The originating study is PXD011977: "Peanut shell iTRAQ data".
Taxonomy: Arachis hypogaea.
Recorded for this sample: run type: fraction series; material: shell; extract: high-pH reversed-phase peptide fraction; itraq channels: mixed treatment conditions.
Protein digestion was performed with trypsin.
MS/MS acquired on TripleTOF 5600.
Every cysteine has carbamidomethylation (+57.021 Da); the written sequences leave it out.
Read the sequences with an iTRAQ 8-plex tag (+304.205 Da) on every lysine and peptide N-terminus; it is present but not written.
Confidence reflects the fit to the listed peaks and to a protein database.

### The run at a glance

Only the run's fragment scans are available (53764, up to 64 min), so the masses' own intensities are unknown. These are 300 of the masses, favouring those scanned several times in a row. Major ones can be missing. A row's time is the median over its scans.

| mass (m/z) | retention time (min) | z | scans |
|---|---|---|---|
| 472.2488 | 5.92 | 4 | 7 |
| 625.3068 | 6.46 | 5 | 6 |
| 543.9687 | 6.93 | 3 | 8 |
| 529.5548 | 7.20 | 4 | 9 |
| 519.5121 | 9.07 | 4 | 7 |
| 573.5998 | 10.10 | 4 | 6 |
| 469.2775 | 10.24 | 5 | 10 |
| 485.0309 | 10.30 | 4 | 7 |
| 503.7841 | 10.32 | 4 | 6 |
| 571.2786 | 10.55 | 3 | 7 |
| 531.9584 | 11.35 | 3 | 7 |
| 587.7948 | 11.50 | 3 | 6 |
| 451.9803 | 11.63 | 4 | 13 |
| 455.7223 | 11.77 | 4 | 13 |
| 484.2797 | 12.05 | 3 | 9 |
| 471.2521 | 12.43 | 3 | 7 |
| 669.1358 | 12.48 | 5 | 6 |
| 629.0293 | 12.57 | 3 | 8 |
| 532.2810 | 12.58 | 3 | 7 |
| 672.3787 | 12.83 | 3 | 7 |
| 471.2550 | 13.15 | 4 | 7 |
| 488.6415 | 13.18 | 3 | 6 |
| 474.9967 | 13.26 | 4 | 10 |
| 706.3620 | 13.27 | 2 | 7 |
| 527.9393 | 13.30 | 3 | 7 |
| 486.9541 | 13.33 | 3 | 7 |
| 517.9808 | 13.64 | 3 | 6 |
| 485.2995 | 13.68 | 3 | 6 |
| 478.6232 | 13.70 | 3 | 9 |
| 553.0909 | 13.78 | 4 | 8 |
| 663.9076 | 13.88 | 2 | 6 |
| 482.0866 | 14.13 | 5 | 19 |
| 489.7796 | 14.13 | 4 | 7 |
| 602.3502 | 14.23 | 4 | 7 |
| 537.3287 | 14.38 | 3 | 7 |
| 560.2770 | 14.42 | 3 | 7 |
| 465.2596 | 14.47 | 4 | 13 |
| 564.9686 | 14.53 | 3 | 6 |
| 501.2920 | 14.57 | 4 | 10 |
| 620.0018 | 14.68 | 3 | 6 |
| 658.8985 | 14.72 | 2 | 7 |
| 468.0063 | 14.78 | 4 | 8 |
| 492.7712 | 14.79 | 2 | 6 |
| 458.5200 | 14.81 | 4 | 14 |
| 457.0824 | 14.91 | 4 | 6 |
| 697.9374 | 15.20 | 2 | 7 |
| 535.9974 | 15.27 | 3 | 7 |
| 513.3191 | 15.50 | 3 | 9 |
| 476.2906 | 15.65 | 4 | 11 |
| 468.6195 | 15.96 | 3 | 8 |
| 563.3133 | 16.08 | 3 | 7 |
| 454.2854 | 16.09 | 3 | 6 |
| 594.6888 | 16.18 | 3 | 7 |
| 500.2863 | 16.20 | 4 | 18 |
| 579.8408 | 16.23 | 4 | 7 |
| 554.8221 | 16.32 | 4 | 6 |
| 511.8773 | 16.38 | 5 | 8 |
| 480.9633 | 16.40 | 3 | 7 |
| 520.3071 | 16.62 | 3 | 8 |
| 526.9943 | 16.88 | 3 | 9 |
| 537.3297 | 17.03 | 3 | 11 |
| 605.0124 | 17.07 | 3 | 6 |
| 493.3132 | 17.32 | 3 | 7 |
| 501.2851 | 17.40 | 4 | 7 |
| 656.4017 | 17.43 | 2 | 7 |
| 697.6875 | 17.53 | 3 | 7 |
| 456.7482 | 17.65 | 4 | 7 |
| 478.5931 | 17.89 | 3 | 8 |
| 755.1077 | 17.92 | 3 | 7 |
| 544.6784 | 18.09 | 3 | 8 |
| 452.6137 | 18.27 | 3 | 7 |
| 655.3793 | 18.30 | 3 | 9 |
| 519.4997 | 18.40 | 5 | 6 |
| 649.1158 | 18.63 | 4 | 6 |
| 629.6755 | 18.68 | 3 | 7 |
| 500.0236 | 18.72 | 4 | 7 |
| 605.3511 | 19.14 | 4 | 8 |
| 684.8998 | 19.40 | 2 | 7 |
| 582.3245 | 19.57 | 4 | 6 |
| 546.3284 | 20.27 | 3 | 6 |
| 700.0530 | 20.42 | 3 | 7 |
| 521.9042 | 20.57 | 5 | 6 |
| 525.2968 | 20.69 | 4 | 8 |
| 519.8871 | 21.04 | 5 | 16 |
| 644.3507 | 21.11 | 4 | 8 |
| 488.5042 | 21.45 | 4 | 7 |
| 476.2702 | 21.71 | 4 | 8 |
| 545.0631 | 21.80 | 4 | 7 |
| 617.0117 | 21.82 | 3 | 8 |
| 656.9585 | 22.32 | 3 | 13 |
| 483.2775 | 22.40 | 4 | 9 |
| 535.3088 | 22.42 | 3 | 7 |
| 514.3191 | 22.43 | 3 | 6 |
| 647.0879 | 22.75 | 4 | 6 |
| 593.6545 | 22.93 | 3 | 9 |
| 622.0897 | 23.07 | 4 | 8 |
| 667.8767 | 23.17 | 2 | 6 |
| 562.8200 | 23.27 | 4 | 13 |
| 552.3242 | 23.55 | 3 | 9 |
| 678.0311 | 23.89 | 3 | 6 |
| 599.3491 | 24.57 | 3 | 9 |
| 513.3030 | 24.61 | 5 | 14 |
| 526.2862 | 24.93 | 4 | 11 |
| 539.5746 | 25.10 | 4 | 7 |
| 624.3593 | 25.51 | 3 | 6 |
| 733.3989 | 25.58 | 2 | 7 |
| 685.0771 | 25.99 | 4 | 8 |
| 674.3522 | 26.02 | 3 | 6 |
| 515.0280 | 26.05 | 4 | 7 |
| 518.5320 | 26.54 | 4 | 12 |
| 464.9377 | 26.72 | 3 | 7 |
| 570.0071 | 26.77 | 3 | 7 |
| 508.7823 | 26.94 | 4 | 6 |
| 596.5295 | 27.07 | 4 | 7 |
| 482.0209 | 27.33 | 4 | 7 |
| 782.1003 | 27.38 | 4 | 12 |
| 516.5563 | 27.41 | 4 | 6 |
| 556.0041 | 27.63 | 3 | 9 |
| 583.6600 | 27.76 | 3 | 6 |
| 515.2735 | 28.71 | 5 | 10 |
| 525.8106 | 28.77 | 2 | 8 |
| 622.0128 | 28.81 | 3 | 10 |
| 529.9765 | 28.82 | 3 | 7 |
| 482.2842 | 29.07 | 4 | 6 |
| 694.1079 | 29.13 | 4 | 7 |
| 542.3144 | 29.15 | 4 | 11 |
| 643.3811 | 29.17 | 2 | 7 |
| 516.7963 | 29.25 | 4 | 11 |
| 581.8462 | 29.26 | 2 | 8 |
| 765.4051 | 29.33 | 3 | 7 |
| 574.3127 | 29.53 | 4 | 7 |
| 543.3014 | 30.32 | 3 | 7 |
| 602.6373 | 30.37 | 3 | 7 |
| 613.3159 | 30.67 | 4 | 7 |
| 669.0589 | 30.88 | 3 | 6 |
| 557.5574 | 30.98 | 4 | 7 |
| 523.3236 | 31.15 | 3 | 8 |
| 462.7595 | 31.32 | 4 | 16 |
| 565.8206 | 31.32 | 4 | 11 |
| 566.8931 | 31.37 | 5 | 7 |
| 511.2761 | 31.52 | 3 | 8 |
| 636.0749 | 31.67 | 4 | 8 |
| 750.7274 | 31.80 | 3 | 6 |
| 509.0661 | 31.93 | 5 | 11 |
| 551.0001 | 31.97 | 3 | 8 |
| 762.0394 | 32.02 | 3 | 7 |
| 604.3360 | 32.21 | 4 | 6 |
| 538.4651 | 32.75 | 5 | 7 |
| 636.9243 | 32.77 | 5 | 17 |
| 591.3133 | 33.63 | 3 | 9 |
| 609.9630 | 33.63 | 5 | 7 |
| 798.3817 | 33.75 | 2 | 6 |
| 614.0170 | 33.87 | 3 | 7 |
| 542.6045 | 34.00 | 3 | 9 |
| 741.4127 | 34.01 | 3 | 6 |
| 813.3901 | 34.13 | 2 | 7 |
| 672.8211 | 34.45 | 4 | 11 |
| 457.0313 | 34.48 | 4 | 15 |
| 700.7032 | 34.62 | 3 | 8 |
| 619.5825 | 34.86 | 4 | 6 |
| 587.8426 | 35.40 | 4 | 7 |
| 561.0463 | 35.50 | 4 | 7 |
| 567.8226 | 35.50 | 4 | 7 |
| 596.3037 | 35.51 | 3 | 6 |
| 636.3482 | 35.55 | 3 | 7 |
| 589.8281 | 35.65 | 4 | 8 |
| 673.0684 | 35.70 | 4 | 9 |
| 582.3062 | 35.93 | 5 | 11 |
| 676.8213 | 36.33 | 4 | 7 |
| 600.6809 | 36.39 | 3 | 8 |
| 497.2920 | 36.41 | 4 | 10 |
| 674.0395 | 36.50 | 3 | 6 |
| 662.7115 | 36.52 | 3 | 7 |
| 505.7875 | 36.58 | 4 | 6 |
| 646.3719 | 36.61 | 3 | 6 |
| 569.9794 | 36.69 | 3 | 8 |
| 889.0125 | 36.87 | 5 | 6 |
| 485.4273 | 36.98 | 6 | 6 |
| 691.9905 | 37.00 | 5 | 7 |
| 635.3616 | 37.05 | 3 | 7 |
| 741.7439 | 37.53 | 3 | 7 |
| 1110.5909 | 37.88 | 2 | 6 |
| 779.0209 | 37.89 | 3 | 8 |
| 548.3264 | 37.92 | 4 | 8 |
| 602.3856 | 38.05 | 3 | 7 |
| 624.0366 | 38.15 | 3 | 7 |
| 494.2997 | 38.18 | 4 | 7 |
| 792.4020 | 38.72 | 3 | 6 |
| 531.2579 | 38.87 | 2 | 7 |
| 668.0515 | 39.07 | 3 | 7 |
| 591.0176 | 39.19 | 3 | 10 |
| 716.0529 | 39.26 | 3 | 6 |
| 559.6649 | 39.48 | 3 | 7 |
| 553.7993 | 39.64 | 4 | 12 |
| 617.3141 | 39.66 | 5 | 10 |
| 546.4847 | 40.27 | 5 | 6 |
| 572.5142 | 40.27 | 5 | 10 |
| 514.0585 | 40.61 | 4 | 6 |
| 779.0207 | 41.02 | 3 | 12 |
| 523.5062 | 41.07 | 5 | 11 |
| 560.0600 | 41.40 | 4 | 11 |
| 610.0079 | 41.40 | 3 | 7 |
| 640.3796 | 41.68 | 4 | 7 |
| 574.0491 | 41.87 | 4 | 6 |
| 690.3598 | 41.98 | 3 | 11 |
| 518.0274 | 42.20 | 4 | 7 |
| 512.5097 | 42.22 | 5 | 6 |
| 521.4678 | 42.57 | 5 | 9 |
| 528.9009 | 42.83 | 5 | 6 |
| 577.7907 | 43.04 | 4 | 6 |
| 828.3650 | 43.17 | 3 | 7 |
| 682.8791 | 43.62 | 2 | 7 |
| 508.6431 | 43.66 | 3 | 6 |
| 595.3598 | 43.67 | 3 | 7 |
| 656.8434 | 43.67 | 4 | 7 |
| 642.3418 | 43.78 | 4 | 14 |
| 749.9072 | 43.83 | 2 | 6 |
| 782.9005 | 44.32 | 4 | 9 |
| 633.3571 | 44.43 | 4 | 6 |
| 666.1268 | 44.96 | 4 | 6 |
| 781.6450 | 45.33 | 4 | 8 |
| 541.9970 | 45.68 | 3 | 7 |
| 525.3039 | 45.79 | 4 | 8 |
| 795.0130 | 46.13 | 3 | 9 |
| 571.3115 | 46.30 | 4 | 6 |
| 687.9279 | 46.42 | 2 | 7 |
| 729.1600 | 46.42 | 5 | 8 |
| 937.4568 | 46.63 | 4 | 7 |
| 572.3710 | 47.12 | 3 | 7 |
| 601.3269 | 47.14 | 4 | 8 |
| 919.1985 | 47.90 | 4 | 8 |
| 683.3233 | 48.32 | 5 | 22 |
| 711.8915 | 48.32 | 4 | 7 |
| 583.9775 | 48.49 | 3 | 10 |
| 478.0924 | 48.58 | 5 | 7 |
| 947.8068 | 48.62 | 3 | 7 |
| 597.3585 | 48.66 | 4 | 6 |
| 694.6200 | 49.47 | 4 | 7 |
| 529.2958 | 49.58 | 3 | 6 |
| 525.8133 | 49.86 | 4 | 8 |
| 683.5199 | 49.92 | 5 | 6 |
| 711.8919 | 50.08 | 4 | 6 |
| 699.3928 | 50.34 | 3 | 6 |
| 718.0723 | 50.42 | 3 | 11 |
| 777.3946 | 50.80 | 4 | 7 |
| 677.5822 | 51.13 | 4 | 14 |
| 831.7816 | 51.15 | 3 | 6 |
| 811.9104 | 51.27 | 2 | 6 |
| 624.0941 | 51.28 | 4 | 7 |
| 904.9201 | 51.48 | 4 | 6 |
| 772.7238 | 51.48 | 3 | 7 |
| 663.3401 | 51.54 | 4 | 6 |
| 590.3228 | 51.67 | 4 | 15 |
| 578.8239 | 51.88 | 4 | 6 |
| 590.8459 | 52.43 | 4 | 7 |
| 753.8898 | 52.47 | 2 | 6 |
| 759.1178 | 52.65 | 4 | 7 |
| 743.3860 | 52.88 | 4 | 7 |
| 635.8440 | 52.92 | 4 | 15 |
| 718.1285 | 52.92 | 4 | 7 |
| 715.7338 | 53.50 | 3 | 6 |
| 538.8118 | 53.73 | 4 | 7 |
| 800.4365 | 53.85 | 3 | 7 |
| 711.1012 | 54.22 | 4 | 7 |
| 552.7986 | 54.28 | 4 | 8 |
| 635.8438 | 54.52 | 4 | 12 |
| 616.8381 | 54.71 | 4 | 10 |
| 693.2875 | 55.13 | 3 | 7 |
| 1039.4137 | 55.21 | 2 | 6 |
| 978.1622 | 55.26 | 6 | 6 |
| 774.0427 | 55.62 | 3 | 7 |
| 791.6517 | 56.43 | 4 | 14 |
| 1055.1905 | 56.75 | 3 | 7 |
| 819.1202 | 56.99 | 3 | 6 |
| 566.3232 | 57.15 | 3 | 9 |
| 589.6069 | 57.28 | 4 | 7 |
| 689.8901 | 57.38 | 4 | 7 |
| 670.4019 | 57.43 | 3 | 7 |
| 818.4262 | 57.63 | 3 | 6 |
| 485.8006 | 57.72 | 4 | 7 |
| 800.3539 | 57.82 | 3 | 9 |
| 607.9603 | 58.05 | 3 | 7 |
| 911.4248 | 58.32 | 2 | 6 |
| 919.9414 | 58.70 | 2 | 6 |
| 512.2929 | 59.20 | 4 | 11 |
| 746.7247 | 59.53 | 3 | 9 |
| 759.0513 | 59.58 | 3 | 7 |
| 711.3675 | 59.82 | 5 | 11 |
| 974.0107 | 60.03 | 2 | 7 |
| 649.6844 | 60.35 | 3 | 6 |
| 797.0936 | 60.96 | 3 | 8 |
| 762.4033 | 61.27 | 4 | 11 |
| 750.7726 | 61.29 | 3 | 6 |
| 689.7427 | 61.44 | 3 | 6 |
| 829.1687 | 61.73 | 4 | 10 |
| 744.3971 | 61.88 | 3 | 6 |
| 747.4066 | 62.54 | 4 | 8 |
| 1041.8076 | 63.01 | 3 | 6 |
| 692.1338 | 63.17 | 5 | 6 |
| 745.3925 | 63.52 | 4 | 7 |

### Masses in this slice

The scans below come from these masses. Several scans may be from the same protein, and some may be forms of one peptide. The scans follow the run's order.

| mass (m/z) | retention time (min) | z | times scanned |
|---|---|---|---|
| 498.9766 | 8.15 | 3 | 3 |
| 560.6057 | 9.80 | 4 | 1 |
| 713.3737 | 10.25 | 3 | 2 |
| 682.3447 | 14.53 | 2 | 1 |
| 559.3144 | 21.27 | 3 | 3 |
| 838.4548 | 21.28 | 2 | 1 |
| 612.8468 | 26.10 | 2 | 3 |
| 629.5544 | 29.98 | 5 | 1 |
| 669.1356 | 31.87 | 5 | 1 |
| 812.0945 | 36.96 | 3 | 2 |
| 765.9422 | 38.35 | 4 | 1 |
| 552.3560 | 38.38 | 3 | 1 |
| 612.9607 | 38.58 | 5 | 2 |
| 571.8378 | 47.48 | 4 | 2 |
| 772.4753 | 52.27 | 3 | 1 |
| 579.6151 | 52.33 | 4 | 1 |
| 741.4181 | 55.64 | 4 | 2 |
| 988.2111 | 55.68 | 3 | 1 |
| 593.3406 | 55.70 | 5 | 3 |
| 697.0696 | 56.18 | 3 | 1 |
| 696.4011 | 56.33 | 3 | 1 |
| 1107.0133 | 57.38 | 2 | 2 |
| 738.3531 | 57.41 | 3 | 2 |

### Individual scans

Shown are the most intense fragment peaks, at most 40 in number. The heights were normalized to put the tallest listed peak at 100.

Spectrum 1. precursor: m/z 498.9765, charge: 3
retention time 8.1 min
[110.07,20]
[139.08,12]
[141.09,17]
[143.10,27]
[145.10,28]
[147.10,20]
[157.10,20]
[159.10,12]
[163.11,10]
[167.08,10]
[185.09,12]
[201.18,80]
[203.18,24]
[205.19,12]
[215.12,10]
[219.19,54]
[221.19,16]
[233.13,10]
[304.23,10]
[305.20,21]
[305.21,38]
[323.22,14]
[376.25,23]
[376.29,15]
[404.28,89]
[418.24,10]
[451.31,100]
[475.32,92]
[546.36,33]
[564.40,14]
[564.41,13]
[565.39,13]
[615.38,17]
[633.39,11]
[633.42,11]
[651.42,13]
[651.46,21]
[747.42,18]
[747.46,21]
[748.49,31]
Top hit: VAASNPSLK
Conf.: confident, 99%
From: inositol-phosphate phosphatase (Ahy_A04g021090, A0A445DJC2)
Marked peaks:
157.10,internal-PS-CO
185.09,internal-PS
305.21,intact tag
376.29,a(1)
404.28,b(1)
451.31,y(1)
475.32,b(2)
546.36,b(3)
564.40,y(2)
615.38,b(4)-H2O
633.39,b(4)
633.42,y(3)-H2O
651.42,y(3)
747.42,b(5)
748.49,y(4)

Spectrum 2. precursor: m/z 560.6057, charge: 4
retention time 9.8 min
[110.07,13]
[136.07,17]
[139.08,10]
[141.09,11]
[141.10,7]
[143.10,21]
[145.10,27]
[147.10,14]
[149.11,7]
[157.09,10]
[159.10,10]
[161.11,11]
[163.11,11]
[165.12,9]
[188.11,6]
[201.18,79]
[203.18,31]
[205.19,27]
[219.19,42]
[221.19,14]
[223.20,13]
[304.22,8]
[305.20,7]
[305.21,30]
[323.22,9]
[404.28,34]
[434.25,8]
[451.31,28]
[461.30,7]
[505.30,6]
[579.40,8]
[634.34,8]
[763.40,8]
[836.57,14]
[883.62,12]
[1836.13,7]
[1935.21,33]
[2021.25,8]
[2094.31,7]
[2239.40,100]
Top hit: VKYELDKK
Conf.: confident, 99%
From: inorganic diphosphatase (Ahy_B06g082007, A0A444YMT7)
Marked peaks:
136.07,Imm-Y
404.28,b(1)
451.31,y(1)
836.57,b(2)
883.62,y(2)
1836.13,y(7)
2239.40,precursor

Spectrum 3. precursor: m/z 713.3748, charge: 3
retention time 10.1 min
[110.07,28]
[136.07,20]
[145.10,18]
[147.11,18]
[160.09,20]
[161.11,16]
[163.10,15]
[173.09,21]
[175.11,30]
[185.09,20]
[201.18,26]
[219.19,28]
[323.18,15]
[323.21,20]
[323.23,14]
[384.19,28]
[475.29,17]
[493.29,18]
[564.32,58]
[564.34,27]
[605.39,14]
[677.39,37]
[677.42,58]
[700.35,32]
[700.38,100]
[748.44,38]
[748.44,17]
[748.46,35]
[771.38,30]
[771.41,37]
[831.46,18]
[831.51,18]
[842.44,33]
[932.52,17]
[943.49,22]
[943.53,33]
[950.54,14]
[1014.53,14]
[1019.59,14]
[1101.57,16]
Top hit: TSALATTSSATAAPTTPER
Conf.: confident, 99%
From: BIG2 domain-containing protein (Ahy_A05g023487, A0A445D3H7)
Marked peaks:
384.19,y(3)-NH3
475.29,b(2)-H2O
493.29,b(2)
564.34,b(3)
677.42,b(4)
700.38,y(6)
748.44,b(5)
771.41,y(7)
831.51,b(6)-H2O
842.44,y(8)
932.52,b(7)-H2O
943.49,y(9)
950.54,b(7)
1014.53,y(10)
1019.59,b(8)-H2O
1101.57,y(11)

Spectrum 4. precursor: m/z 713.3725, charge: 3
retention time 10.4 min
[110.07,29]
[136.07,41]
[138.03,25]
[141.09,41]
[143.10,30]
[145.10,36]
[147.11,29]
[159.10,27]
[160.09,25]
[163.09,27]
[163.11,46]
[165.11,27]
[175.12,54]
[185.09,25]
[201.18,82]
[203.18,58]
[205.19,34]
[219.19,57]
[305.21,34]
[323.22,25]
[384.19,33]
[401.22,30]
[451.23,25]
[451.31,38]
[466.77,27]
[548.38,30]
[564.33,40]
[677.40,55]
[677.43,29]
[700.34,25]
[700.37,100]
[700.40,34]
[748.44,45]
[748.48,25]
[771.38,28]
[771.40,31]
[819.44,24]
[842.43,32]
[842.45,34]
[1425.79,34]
Same precursor as scan 3 and at about the same time. Recurring here: that scan's b(3), b(5), y(6), y(7) and y(8).
Top hit: TSALATTSSATAAPTTPER
Conf.: fairly confident, 90%
From: BIG2 domain-containing protein (Ahy_A05g023487, A0A445D3H7)
Marked peaks:
175.12,y(1)
305.21,intact tag
384.19,y(3)-NH3
401.22,y(3)
564.33,b(3)
677.40,b(4)
700.37,y(6)
748.44,b(5)
771.40,y(7)
842.43,y(8)

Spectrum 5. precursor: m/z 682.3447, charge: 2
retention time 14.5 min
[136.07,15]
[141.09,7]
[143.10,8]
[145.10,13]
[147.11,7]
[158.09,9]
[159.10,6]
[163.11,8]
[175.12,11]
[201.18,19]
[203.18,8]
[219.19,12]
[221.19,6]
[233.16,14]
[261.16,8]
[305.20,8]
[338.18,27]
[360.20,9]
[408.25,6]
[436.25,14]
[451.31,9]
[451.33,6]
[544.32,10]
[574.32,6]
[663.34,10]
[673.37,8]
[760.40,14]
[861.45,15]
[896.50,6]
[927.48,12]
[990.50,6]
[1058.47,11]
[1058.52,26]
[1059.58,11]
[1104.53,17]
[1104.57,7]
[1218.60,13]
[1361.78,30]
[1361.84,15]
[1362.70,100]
Top hit: MTYPVEYR at M+1
Conf.: confident, 99%
From: BIG2 domain-containing protein (Ahy_A05g023487, A0A445D3H7)
Marked peaks:
136.07,Imm-Y
158.09,y(1)-NH3
175.12,y(1)
338.18,y(2)
408.25,a(1)
436.25,b(1)
663.34,y(5)
896.50,b(5)
1362.70,precursor

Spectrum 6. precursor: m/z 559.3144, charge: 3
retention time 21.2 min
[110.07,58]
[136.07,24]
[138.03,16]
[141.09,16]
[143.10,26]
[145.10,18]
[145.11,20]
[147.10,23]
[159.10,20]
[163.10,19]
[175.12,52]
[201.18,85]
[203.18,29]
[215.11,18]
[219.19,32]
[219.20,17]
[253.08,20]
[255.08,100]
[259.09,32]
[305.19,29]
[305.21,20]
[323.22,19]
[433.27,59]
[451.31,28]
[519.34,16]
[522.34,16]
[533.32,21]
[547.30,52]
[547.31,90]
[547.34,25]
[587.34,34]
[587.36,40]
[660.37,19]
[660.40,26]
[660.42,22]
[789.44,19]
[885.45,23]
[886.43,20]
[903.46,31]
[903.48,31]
Top hit: QNLINSDGIIER
Conf.: confident, 99%
From: Lipoxygenase (Pnlox2, Q4JME7)
Marked peaks:
175.12,y(1)
433.27,b(1)
547.31,b(2)
587.34,y(5)
660.40,b(3)
885.45,y(8)-H2O
886.43,y(8)-NH3
903.46,y(8)

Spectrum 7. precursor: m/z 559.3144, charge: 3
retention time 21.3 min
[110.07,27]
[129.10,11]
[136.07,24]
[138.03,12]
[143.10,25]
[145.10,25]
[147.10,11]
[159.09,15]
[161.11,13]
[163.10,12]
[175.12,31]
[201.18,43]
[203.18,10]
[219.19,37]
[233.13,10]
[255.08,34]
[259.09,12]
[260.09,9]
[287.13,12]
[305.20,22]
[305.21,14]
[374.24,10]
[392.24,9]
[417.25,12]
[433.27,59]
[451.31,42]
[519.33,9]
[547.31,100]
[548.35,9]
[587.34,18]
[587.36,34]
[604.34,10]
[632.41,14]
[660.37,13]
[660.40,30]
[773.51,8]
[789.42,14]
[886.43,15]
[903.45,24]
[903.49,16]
The same precursor as scan 6 and at about the same time. Shared peaks include scan 6's b(1), b(2), b(3) and y(8).
Top hit: QNLINSDGIIER
Conf.: confident, 99%
From: Lipoxygenase (Pnlox2, Q4JME7)
Marked peaks:
260.09,internal-SDG
287.13,y(2)-NH3
305.21,intact tag
417.25,y(3)
433.27,b(1)
519.33,a(2)
547.31,b(2)
587.36,y(5)
632.41,a(3)
660.40,b(3)
789.42,y(7)
886.43,y(8)-NH3
903.45,y(8)

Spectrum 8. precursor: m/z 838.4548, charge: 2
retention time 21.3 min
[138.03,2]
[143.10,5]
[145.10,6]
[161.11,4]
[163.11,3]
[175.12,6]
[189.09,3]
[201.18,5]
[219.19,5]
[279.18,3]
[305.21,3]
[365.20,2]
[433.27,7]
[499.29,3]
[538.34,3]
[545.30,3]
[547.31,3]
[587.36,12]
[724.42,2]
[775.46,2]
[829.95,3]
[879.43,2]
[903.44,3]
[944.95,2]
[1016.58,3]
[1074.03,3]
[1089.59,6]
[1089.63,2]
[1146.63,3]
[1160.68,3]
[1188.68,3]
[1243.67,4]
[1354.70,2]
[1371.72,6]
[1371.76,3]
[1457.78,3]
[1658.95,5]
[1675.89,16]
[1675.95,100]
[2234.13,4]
Same neutral mass as scan 6, in a different charge state and at about the same time. Shared peaks include that scan's b(1), b(2) and y(1).
Top hit: QNLINSDGIIER
Conf.: confident, 99%
From: Lipoxygenase (Pnlox2, Q4JME7)
Marked peaks:
175.12,y(1)
433.27,b(1)
547.31,b(2)
587.36,y(5)
829.95,precursor-NH3(2+)
903.44,y(8)
1089.59,b(7)
1146.63,b(8)
1243.67,y(11)

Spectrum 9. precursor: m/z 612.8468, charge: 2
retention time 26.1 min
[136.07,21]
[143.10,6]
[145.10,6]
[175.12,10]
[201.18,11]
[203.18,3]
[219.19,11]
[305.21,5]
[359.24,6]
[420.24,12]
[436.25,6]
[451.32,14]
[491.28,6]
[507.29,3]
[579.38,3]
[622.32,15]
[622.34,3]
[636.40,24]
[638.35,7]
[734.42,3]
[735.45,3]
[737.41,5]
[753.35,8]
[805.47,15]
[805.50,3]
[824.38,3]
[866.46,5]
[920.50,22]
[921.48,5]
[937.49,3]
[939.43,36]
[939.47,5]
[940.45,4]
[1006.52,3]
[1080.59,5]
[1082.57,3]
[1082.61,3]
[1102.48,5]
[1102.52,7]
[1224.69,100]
Top hit: DAFVEALR
Conf.: confident, 99%
From: inositol-phosphate phosphatase (Ahy_A04g021090, A0A445DJC2)
Marked peaks:
175.12,y(1)
305.21,intact tag
359.24,y(3)
420.24,b(1)
491.28,b(2)
638.35,b(3)
734.42,y(6)
737.41,b(4)
805.47,y(7)
866.46,b(5)
937.49,b(6)
1224.69,precursor

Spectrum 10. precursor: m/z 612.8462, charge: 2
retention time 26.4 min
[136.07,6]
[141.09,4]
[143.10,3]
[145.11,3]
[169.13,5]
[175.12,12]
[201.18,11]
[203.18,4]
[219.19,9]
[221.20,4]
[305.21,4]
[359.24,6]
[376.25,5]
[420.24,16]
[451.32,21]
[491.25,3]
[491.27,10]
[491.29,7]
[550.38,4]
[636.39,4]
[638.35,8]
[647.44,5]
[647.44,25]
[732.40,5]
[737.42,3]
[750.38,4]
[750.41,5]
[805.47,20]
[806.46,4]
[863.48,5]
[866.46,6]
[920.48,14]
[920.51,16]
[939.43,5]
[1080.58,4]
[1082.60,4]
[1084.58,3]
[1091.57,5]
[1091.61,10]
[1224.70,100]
The same precursor as scan 9 and at about the same time. Recurring here: that scan's b(1), b(2), b(3), b(4), b(5), y(1), y(3) and y(7).
Top hit: DAFVEALR
Conf.: confident, 99%
From: inositol-phosphate phosphatase (Ahy_A04g021090, A0A445DJC2)
Marked peaks:
175.12,y(1)
359.24,y(3)
420.24,b(1)
491.27,b(2)
638.35,b(3)
737.42,b(4)
805.47,y(7)
866.46,b(5)
1224.70,precursor

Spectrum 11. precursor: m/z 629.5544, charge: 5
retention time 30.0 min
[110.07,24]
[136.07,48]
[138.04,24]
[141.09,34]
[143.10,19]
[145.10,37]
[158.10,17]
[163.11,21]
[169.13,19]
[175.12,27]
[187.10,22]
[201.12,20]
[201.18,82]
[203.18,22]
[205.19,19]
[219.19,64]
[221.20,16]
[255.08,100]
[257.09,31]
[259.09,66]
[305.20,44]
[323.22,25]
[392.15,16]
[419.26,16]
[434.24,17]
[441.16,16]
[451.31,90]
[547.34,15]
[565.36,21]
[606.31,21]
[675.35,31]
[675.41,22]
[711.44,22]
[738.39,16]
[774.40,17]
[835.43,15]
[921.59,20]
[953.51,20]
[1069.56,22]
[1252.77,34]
Top hit: EDGTLKPVAIELSLPHPDGDK
Conf.: fairly confident, 90%
From: Lipoxygenase (Pnlox2, Q4JME7)
Marked peaks:
110.07,Imm-H
451.31,y(1)
606.31,b(3)
675.41,b(7)(2+)
738.39,y(4)
835.43,y(5)
1069.56,y(7)

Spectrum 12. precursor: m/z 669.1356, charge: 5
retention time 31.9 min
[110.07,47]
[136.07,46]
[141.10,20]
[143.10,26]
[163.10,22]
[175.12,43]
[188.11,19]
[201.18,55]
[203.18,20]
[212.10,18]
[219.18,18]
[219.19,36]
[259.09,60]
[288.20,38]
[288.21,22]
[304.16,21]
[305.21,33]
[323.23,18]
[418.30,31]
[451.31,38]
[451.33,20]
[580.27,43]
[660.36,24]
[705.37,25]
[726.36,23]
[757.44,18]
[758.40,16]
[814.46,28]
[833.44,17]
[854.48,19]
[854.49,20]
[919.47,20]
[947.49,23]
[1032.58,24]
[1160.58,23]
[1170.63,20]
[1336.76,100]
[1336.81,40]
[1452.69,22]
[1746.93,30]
Top hit: REDQNPDYEPTELAFHAVAPPGTVDLR
Conf.: fairly confident, 90%
From: RED-like N-terminal domain-containing protein (Ahy_B03g066055, A0A445A2Y5)
Marked peaks:
110.07,Imm-H
175.12,y(1)
580.27,b(7)(2+)
660.36,y(6)
705.37,b(3)
833.44,b(4)
854.48,y(8)
947.49,b(5)

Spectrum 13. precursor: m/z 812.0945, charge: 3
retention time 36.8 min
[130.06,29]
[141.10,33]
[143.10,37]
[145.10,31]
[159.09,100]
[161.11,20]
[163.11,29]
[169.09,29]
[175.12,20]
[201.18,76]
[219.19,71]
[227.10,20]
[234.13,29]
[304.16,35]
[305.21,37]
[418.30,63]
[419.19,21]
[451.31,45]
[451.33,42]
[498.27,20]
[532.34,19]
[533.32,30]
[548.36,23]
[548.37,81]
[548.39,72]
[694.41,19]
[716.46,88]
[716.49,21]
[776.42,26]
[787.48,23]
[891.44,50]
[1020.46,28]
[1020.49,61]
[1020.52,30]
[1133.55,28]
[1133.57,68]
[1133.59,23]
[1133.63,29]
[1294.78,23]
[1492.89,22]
Top hit: LNEDDELWGSIAAPAPK
Conf.: confident, 99%
From: Protein kinase domain-containing protein (Ahy_A09g043944, A0A445BJA7)
Marked peaks:
159.09,Imm-W
418.30,b(1)
451.31,y(1)
532.34,b(2)
548.37,y(2)
716.46,y(4)
776.42,b(4)
787.48,y(5)
891.44,b(5)
1020.49,b(6)
1133.57,b(7)

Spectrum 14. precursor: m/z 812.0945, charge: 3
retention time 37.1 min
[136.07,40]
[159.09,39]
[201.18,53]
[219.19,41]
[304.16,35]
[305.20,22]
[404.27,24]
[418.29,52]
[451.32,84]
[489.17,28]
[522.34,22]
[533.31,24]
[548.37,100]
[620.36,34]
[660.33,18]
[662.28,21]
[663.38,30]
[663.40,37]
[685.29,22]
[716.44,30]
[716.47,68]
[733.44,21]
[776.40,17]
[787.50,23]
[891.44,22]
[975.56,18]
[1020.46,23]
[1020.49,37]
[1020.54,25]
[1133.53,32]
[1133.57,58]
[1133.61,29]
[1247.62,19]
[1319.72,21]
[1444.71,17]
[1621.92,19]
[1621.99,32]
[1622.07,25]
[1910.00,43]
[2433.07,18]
The same precursor as scan 13 and at about the same time. The peaks in common include that scan's b(1), b(5), b(6), b(7), y(1), y(2) and y(4).
Top hit: LNEDDELWGSIAAPAPK
Conf.: confident, 99%
From: Protein kinase domain-containing protein (Ahy_A09g043944, A0A445BJA7)
Marked peaks:
418.29,b(1)
451.32,y(1)
548.37,y(2)
716.47,y(4)
787.50,y(5)
891.44,b(5)
1020.49,b(6)
1133.57,b(7)

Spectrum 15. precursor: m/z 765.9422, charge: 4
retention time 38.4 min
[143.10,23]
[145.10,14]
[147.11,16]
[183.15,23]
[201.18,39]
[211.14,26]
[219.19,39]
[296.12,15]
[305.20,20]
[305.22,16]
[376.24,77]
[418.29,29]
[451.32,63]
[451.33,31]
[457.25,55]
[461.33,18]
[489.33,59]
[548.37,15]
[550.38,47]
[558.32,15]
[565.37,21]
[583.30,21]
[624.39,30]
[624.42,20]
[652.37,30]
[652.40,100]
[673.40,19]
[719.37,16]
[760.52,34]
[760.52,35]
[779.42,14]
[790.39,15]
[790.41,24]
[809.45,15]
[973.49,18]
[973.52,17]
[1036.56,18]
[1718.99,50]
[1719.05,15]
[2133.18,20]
Top hit: IFFSNKPYLPSETPAPLVK
Conf.: fairly confident, 90%
From: Lipoxygenase (Pnlox2, Q4JME7)
Marked peaks:
418.29,b(1)
451.32,y(1)
550.38,y(2)
565.37,b(2)
673.40,b(6)(2+)
760.52,y(4)
1718.99,b(9)
2133.18,b(13)

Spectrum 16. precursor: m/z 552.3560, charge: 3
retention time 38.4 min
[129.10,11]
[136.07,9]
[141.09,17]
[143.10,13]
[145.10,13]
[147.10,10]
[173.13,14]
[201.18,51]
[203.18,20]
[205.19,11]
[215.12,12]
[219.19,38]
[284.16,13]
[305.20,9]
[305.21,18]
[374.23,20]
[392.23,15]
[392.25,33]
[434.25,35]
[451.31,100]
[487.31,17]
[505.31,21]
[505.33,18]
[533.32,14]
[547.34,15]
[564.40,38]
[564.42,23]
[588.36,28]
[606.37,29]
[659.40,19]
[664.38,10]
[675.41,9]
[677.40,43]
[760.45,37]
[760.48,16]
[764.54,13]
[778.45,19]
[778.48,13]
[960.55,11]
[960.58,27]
Top hit: SLTATLSLIK
Conf.: confident, 99%
From: alpha-glucosidase (Ahy_Scaffold6g107914, A0A444WNW7)
Marked peaks:
305.21,intact tag
451.31,y(1)
487.31,b(2)-H2O
564.40,y(2)
588.36,b(3)-H2O
606.37,b(3)
659.40,b(4)-H2O
677.40,b(4)
760.45,b(5)-H2O
778.45,b(5)
960.55,b(7)-H2O

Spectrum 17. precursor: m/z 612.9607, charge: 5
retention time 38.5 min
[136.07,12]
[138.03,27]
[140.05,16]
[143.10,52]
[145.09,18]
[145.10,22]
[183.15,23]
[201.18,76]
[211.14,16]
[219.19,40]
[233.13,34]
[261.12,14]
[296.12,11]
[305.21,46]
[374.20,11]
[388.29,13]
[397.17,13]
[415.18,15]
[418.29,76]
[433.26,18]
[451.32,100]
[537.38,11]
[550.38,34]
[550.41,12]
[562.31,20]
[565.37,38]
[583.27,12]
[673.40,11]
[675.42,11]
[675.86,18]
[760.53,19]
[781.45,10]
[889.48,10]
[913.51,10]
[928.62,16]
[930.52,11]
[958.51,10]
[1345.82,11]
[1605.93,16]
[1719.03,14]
The same neutral mass as scan 15, at another charge and at about the same time. Shared peaks include that scan's b(1), b(2), b(6)(2+), b(9), y(1), y(2) and y(4).
Top hit: IFFSNKPYLPSETPAPLVK
Conf.: confident, 99%
From: Lipoxygenase (Pnlox2, Q4JME7)
Marked peaks:
305.21,intact tag
374.20,internal-PYL
415.18,internal-PSET
418.29,b(1)
451.32,y(1)
537.38,a(2)
550.38,y(2)
565.37,b(2)
583.27,internal-PSETPA
673.40,b(6)(2+)
760.53,y(4)
781.45,b(4)-H2O
913.51,b(5)
928.62,y(6)
1345.82,b(6)
1605.93,b(8)
1719.03,b(9)

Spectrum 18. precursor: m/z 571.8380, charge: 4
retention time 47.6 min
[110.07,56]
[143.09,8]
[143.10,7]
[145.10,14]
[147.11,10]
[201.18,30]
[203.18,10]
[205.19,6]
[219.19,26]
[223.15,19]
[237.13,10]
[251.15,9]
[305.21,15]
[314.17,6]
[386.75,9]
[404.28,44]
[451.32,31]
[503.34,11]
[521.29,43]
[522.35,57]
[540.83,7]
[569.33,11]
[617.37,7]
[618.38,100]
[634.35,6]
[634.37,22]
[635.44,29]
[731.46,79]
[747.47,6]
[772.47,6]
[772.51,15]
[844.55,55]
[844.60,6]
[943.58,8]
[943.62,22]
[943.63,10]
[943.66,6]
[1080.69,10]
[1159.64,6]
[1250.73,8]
Top hit: TDLISSLLATEAGTKR
Conf.: fairly confident, 90%
From: inositol-phosphate phosphatase (Ahy_A04g021090, A0A445DJC2)
Marked peaks:
521.29,b(2)
569.33,y(8)(2+)
617.37,y(9)-NH3(2+)
634.37,b(3)
747.47,b(4)
1250.73,y(9)
Another precursor seems to contribute: VVDLIVHIAK [z=3] - y(1) 451.32, y(2) 522.35, b(3) 618.38, y(3) 635.44, b(4) 731.46, b(5) 844.55, b(6) 943.62

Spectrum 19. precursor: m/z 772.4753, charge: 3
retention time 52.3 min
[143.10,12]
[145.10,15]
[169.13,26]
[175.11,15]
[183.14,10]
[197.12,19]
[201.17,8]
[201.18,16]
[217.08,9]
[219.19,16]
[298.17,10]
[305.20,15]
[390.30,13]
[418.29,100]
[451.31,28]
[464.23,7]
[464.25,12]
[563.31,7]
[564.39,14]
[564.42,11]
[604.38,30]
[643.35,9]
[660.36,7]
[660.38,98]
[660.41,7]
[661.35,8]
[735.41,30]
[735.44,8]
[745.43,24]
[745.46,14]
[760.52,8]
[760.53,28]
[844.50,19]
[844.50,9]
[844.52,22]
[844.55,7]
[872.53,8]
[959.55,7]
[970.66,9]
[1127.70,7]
Top hit: LPTEVISTISPLPVIK
Conf.: fairly confident, 90%
From: Lipoxygenase (Pnlox2, Q4JME7)
Marked peaks:
298.17,internal-ISP
390.30,a(1)
418.29,b(1)
451.31,y(1)
564.39,y(2)
745.43,b(4)
760.53,y(4)
844.50,b(5)
970.66,y(6)

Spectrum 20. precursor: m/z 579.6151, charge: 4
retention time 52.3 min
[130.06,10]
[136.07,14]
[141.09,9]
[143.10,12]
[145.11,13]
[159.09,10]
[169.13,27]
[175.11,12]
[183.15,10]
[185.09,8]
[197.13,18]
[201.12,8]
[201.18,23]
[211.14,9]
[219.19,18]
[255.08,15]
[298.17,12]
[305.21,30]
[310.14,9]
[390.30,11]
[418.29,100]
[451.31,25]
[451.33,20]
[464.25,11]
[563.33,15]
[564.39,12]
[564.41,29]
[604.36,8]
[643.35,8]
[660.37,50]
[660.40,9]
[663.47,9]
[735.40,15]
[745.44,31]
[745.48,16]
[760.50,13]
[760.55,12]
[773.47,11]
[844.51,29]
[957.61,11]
Same neutral mass as scan 19, at another charge and at about the same time. Shared peaks include scan 19's b(1), b(4), b(5) and y(1).
Top hit: LPTEVISTISPLPVIK
Conf.: fairly confident, 90%
From: Lipoxygenase (Pnlox2, Q4JME7)
Marked peaks:
390.30,a(1)
418.29,b(1)
451.31,y(1)
564.41,y(2)
663.47,y(3)
745.44,b(4)
844.51,b(5)

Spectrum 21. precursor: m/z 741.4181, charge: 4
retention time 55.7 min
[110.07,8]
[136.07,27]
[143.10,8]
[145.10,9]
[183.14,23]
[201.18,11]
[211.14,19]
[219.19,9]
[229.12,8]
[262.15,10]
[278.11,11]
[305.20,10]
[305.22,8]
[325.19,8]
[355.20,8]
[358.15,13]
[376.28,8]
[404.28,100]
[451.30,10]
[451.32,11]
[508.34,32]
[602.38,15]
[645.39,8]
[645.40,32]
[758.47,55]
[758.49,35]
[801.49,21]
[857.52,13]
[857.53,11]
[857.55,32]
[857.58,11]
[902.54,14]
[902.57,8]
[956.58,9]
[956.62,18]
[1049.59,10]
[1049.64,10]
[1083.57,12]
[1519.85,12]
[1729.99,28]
Top hit: VPTVGVVYNPIIDELFTGVHGK
Conf.: confident, 99%
From: inositol-phosphate phosphatase (Ahy_A04g021090, A0A445DJC2)
Marked peaks:
229.12,internal-ID
325.19,internal-NPI
355.20,internal-PTVG
376.28,a(1)
404.28,b(1)
451.32,y(1)
508.34,y(2)
602.38,b(3)
645.40,y(3)
758.47,b(5)
801.49,y(5)
857.53,b(6)
902.54,y(6)
956.62,b(7)
1049.59,y(7)
1519.85,y(11)
1729.99,y(13)

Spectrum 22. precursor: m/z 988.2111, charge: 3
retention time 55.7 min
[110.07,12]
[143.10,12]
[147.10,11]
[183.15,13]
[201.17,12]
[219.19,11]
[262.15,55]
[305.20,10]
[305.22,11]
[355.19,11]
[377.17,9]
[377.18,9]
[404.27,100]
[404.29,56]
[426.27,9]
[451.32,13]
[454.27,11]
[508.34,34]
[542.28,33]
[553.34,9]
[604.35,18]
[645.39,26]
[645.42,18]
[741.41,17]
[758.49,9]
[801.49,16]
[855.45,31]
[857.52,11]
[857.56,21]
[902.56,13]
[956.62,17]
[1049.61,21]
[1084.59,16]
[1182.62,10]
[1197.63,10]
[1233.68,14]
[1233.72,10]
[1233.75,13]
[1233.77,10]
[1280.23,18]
Same neutral mass as scan 21, at another charge and at about the same time. The peaks in common include that scan's b(1), b(6), b(7), y(1), y(2), y(3) and y(5).
Top hit: VPTVGVVYNPIIDELFTGVHGK
Conf.: fairly confident, 90%
From: inositol-phosphate phosphatase (Ahy_A04g021090, A0A445DJC2)
Marked peaks:
377.18,internal-VYN
404.27,b(1)
451.32,y(1)
508.34,y(2)
553.34,internal-PTVGVV
645.39,y(3)
801.49,y(5)
857.52,b(6)
956.62,b(7)
1049.61,y(7)
1233.72,b(9)
1280.23,y(21)(2+)

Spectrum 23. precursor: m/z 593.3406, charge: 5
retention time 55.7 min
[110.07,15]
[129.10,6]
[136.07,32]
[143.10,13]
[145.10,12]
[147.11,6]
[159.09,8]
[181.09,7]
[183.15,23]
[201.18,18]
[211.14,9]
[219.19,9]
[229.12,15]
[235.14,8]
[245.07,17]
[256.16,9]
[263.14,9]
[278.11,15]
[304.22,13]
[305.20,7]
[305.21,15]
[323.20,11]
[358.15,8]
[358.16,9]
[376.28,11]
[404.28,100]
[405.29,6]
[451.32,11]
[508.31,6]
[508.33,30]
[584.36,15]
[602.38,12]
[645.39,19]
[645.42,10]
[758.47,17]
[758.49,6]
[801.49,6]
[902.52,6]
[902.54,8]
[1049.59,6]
The same neutral mass as scan 21, at another charge and at about the same time. Recurring here: that scan's b(3), b(5), y(1), y(2), y(3), y(5), y(6) and y(7).
Top hit: VPTVGVVYNPIIDELFTGVHGK
Conf.: fairly confident, 90%
From: inositol-phosphate phosphatase (Ahy_A04g021090, A0A445DJC2)
Marked peaks:
229.12,internal-ID
245.07,internal-DE
256.16,internal-VGV
263.14,internal-VY
278.11,internal-YN
323.20,y(3)(2+)
376.28,a(1)
404.28,b(1)
451.32,y(1)
508.33,y(2)
584.36,b(3)-H2O
602.38,b(3)
645.39,y(3)
758.47,b(5)
801.49,y(5)
902.54,y(6)
1049.59,y(7)

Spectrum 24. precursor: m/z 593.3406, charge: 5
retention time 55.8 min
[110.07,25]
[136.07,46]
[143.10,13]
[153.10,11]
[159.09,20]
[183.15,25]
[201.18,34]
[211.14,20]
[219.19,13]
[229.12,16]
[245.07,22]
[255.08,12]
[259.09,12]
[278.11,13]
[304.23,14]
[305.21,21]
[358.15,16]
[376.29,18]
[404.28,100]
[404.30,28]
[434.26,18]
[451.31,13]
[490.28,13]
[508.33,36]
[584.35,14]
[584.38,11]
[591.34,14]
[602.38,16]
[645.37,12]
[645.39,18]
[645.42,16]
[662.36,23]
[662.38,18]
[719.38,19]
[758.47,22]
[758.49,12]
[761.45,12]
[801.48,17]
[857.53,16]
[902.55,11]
The same precursor as scan 23 and at about the same time. The peaks in common include scan 23's b(1), b(3), b(5), y(1), y(2), y(3), y(5) and y(6).
Top hit: VPTVGVVYNPIIDELFTGVHGK
Conf.: fairly confident, 90%
From: inositol-phosphate phosphatase (Ahy_A04g021090, A0A445DJC2)
Marked peaks:
136.07,Imm-Y
376.29,a(1)
404.28,b(1)
451.31,y(1)
508.33,y(2)
602.38,b(3)
645.39,y(3)
758.47,b(5)
801.48,y(5)
857.53,b(6)
902.55,y(6)

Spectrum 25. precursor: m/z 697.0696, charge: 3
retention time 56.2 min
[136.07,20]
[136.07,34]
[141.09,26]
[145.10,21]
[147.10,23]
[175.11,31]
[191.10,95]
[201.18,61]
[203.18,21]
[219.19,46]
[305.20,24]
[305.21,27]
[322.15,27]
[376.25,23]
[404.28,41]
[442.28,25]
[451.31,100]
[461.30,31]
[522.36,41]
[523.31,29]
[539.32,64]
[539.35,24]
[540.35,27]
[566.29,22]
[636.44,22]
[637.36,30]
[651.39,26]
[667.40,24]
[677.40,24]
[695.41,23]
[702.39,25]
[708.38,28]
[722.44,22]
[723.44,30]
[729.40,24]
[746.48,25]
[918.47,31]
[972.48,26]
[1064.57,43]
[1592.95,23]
Top hit: AFQAVDQFLQIAK at M+2
Conf.: fairly confident, 95%
From: Protein kinase domain-containing protein (Ahy_A09g043944, A0A445BJA7)
Marked peaks:
305.21,intact tag
376.25,b(1)
451.31,y(1)
522.36,y(2)
523.31,b(2)
651.39,b(3)
746.48,y(4)-NH3
1064.57,b(7)

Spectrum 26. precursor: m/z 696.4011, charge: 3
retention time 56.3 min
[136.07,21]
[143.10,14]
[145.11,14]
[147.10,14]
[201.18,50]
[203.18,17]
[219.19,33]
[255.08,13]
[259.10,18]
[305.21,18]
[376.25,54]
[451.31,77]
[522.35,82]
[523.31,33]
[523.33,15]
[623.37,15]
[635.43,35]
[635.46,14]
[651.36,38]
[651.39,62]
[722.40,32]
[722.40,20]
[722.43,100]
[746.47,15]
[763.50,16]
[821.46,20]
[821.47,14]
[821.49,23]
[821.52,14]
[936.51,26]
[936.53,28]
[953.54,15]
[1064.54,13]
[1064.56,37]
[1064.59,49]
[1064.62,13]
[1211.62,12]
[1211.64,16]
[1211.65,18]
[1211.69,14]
Top hit: AFQAVDQFLQIAK
Conf.: confident, 99%
From: Protein kinase domain-containing protein (Ahy_A09g043944, A0A445BJA7)
Marked peaks:
305.21,intact tag
376.25,b(1)
451.31,y(1)
522.35,y(2)
523.31,b(2)
623.37,a(3)
635.43,y(3)
651.39,b(3)
722.43,b(4)
746.47,y(4)-NH3
763.50,y(4)
821.49,b(5)
936.51,b(6)
1064.56,b(7)
1211.64,b(8)

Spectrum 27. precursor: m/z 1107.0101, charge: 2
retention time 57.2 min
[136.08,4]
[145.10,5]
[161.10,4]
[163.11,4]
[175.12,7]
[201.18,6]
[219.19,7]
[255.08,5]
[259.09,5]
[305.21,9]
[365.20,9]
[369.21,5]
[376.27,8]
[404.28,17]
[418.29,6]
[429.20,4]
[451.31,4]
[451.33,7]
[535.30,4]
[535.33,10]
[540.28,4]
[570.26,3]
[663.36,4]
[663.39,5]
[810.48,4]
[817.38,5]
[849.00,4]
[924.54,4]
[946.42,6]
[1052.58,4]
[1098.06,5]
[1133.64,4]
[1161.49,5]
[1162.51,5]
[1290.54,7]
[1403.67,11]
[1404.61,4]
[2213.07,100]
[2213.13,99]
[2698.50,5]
Top hit: VMQFLESQEYNMFSR
Conf.: confident, 99%
From: ArsA/GET3 Anion-transporting ATPase-like domain-containing protein (Ahy_A03g016915, A0A445E4P9)
Marked peaks:
136.08,Imm-Y
175.12,y(1)
404.28,b(1)
535.33,b(2)
663.39,b(3)
946.42,y(7)
1052.58,b(6)
1161.49,y(9)
1290.54,y(10)
2213.07,precursor

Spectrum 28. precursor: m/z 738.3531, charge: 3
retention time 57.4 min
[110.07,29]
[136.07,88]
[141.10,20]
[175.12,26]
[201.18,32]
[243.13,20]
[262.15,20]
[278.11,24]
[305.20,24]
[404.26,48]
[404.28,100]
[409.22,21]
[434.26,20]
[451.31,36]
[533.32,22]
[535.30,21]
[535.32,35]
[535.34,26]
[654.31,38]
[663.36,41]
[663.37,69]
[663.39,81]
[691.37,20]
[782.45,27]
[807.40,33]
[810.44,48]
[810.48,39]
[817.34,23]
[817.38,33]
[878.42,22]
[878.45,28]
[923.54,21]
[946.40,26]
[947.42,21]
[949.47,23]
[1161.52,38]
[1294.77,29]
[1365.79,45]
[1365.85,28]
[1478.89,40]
Same neutral mass as scan 27, at another charge and at about the same time. The peaks in common include that scan's b(1), b(2), b(3), y(1) and y(7).
Top hit: VMQFLESQEYNMFSR
Conf.: confident, 99%
From: ArsA/GET3 Anion-transporting ATPase-like domain-containing protein (Ahy_A03g016915, A0A445E4P9)
Marked peaks:
175.12,y(1)
262.15,y(2)
404.28,b(1)
409.22,y(3)
535.32,b(2)
654.31,y(5)
663.37,b(3)
782.45,a(4)
810.44,b(4)
817.38,y(6)
923.54,b(5)
946.40,y(7)
1161.52,y(9)

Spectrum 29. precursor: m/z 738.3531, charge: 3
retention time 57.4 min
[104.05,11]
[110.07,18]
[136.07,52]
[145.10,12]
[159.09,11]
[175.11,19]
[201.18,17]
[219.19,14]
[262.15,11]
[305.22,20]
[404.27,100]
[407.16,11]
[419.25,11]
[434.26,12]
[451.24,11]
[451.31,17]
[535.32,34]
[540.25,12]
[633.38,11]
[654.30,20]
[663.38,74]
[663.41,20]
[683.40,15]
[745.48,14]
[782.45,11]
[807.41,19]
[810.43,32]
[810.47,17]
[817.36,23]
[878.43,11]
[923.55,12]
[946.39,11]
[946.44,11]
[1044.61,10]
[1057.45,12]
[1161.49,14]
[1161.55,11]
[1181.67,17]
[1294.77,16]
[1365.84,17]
Same precursor as scan 28 and at about the same time. Shared peaks include scan 28's b(1), b(2), b(3), b(4), y(2), y(5), y(6) and y(7).
Top hit: VMQFLESQEYNMFSR
Conf.: confident, 99%
From: ArsA/GET3 Anion-transporting ATPase-like domain-containing protein (Ahy_A03g016915, A0A445E4P9)
Marked peaks:
262.15,y(2)
404.27,b(1)
535.32,b(2)
540.25,y(4)
654.30,y(5)
663.38,b(3)
782.45,a(4)
810.43,b(4)
817.36,y(6)
946.39,y(7)
1057.45,y(8)-NH3
1161.49,y(9)

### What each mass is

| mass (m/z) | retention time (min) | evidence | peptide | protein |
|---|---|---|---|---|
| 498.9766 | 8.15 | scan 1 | VAASNPSLK | inositol-phosphate phosphatase (A0A445DJC2) |
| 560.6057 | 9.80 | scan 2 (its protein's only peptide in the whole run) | VKYELDKK | inorganic diphosphatase (A0A444YMT7) (rests on one peptide) |
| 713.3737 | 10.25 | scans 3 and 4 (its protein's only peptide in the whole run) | TSALATTSSATAAPTTPER | BIG2 domain-containing protein (A0A445D3H7) (rests on one peptide) |
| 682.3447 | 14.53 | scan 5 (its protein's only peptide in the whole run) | MTYPVEYR at M+1 | BIG2 domain-containing protein (A0A445D3H7) (rests on one peptide) |
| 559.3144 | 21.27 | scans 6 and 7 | QNLINSDGIIER | Pnlox2 |
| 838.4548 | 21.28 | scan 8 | QNLINSDGIIER | Pnlox2 |
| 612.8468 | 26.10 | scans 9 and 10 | DAFVEALR | inositol-phosphate phosphatase (A0A445DJC2) |
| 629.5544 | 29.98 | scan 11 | EDGTLKPVAIELSLPHPDGDK | Pnlox2 |
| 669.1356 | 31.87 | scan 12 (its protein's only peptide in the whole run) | REDQNPDYEPTELAFHAVAPPGTVDLR | RED-like N-terminal domain-containing protein (A0A445A2Y5) (rests on one peptide) |
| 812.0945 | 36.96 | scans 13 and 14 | LNEDDELWGSIAAPAPK | Protein kinase domain-containing protein (A0A445BJA7) |
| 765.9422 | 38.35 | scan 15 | IFFSNKPYLPSETPAPLVK | Pnlox2 |
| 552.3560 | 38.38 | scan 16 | SLTATLSLIK | alpha-glucosidase (A0A444WNW7) |
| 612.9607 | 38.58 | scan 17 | IFFSNKPYLPSETPAPLVK | Pnlox2 |
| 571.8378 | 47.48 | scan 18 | TDLISSLLATEAGTKR | inositol-phosphate phosphatase (A0A445DJC2) |
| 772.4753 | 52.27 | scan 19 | LPTEVISTISPLPVIK | Pnlox2 |
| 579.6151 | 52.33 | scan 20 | LPTEVISTISPLPVIK | Pnlox2 |
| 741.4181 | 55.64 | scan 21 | VPTVGVVYNPIIDELFTGVHGK | inositol-phosphate phosphatase (A0A445DJC2) |
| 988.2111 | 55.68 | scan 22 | VPTVGVVYNPIIDELFTGVHGK | inositol-phosphate phosphatase (A0A445DJC2) |
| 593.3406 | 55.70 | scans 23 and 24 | VPTVGVVYNPIIDELFTGVHGK | inositol-phosphate phosphatase (A0A445DJC2) |
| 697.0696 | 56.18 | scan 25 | AFQAVDQFLQIAK at M+2 | Protein kinase domain-containing protein (A0A445BJA7) |
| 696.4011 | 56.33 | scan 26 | AFQAVDQFLQIAK | Protein kinase domain-containing protein (A0A445BJA7) |
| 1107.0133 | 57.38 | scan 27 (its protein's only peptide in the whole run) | VMQFLESQEYNMFSR | ArsA/GET3 Anion-transporting ATPase-like domain-containing protein (A0A445E4P9) (rests on one peptide) |
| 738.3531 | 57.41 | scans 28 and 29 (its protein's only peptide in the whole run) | VMQFLESQEYNMFSR | ArsA/GET3 Anion-transporting ATPase-like domain-containing protein (A0A445E4P9) (rests on one peptide) |

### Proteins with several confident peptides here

- Scans 1, 9, 10, 18, 21, 22, 23 and 24: 4 peptides of inositol-phosphate phosphatase (Ahy_A04g021090, A0A445DJC2). These scans cover residues 521-542, 557-572 and 655-671 of its 674 residues.
- Scans 3, 4 and 5: 2 peptides of BIG2 domain-containing protein (Ahy_A05g023487, A0A445D3H7). These scans cover residues 49-56 and 1885-1903 of its 1947 residues.
- Scans 6, 7, 8, 11, 15, 17, 19 and 20: 4 peptides of Lipoxygenase (Pnlox2, Q4JME7). These scans cover residues 169-187, 325-340, 464-484 and 569-580 of its 863 residues.
- Scans 13, 14, 25 and 26: 2 peptides of Protein kinase domain-containing protein (Ahy_A09g043944, A0A445BJA7). These scans cover residues 567-579 and 743-759 of its 820 residues.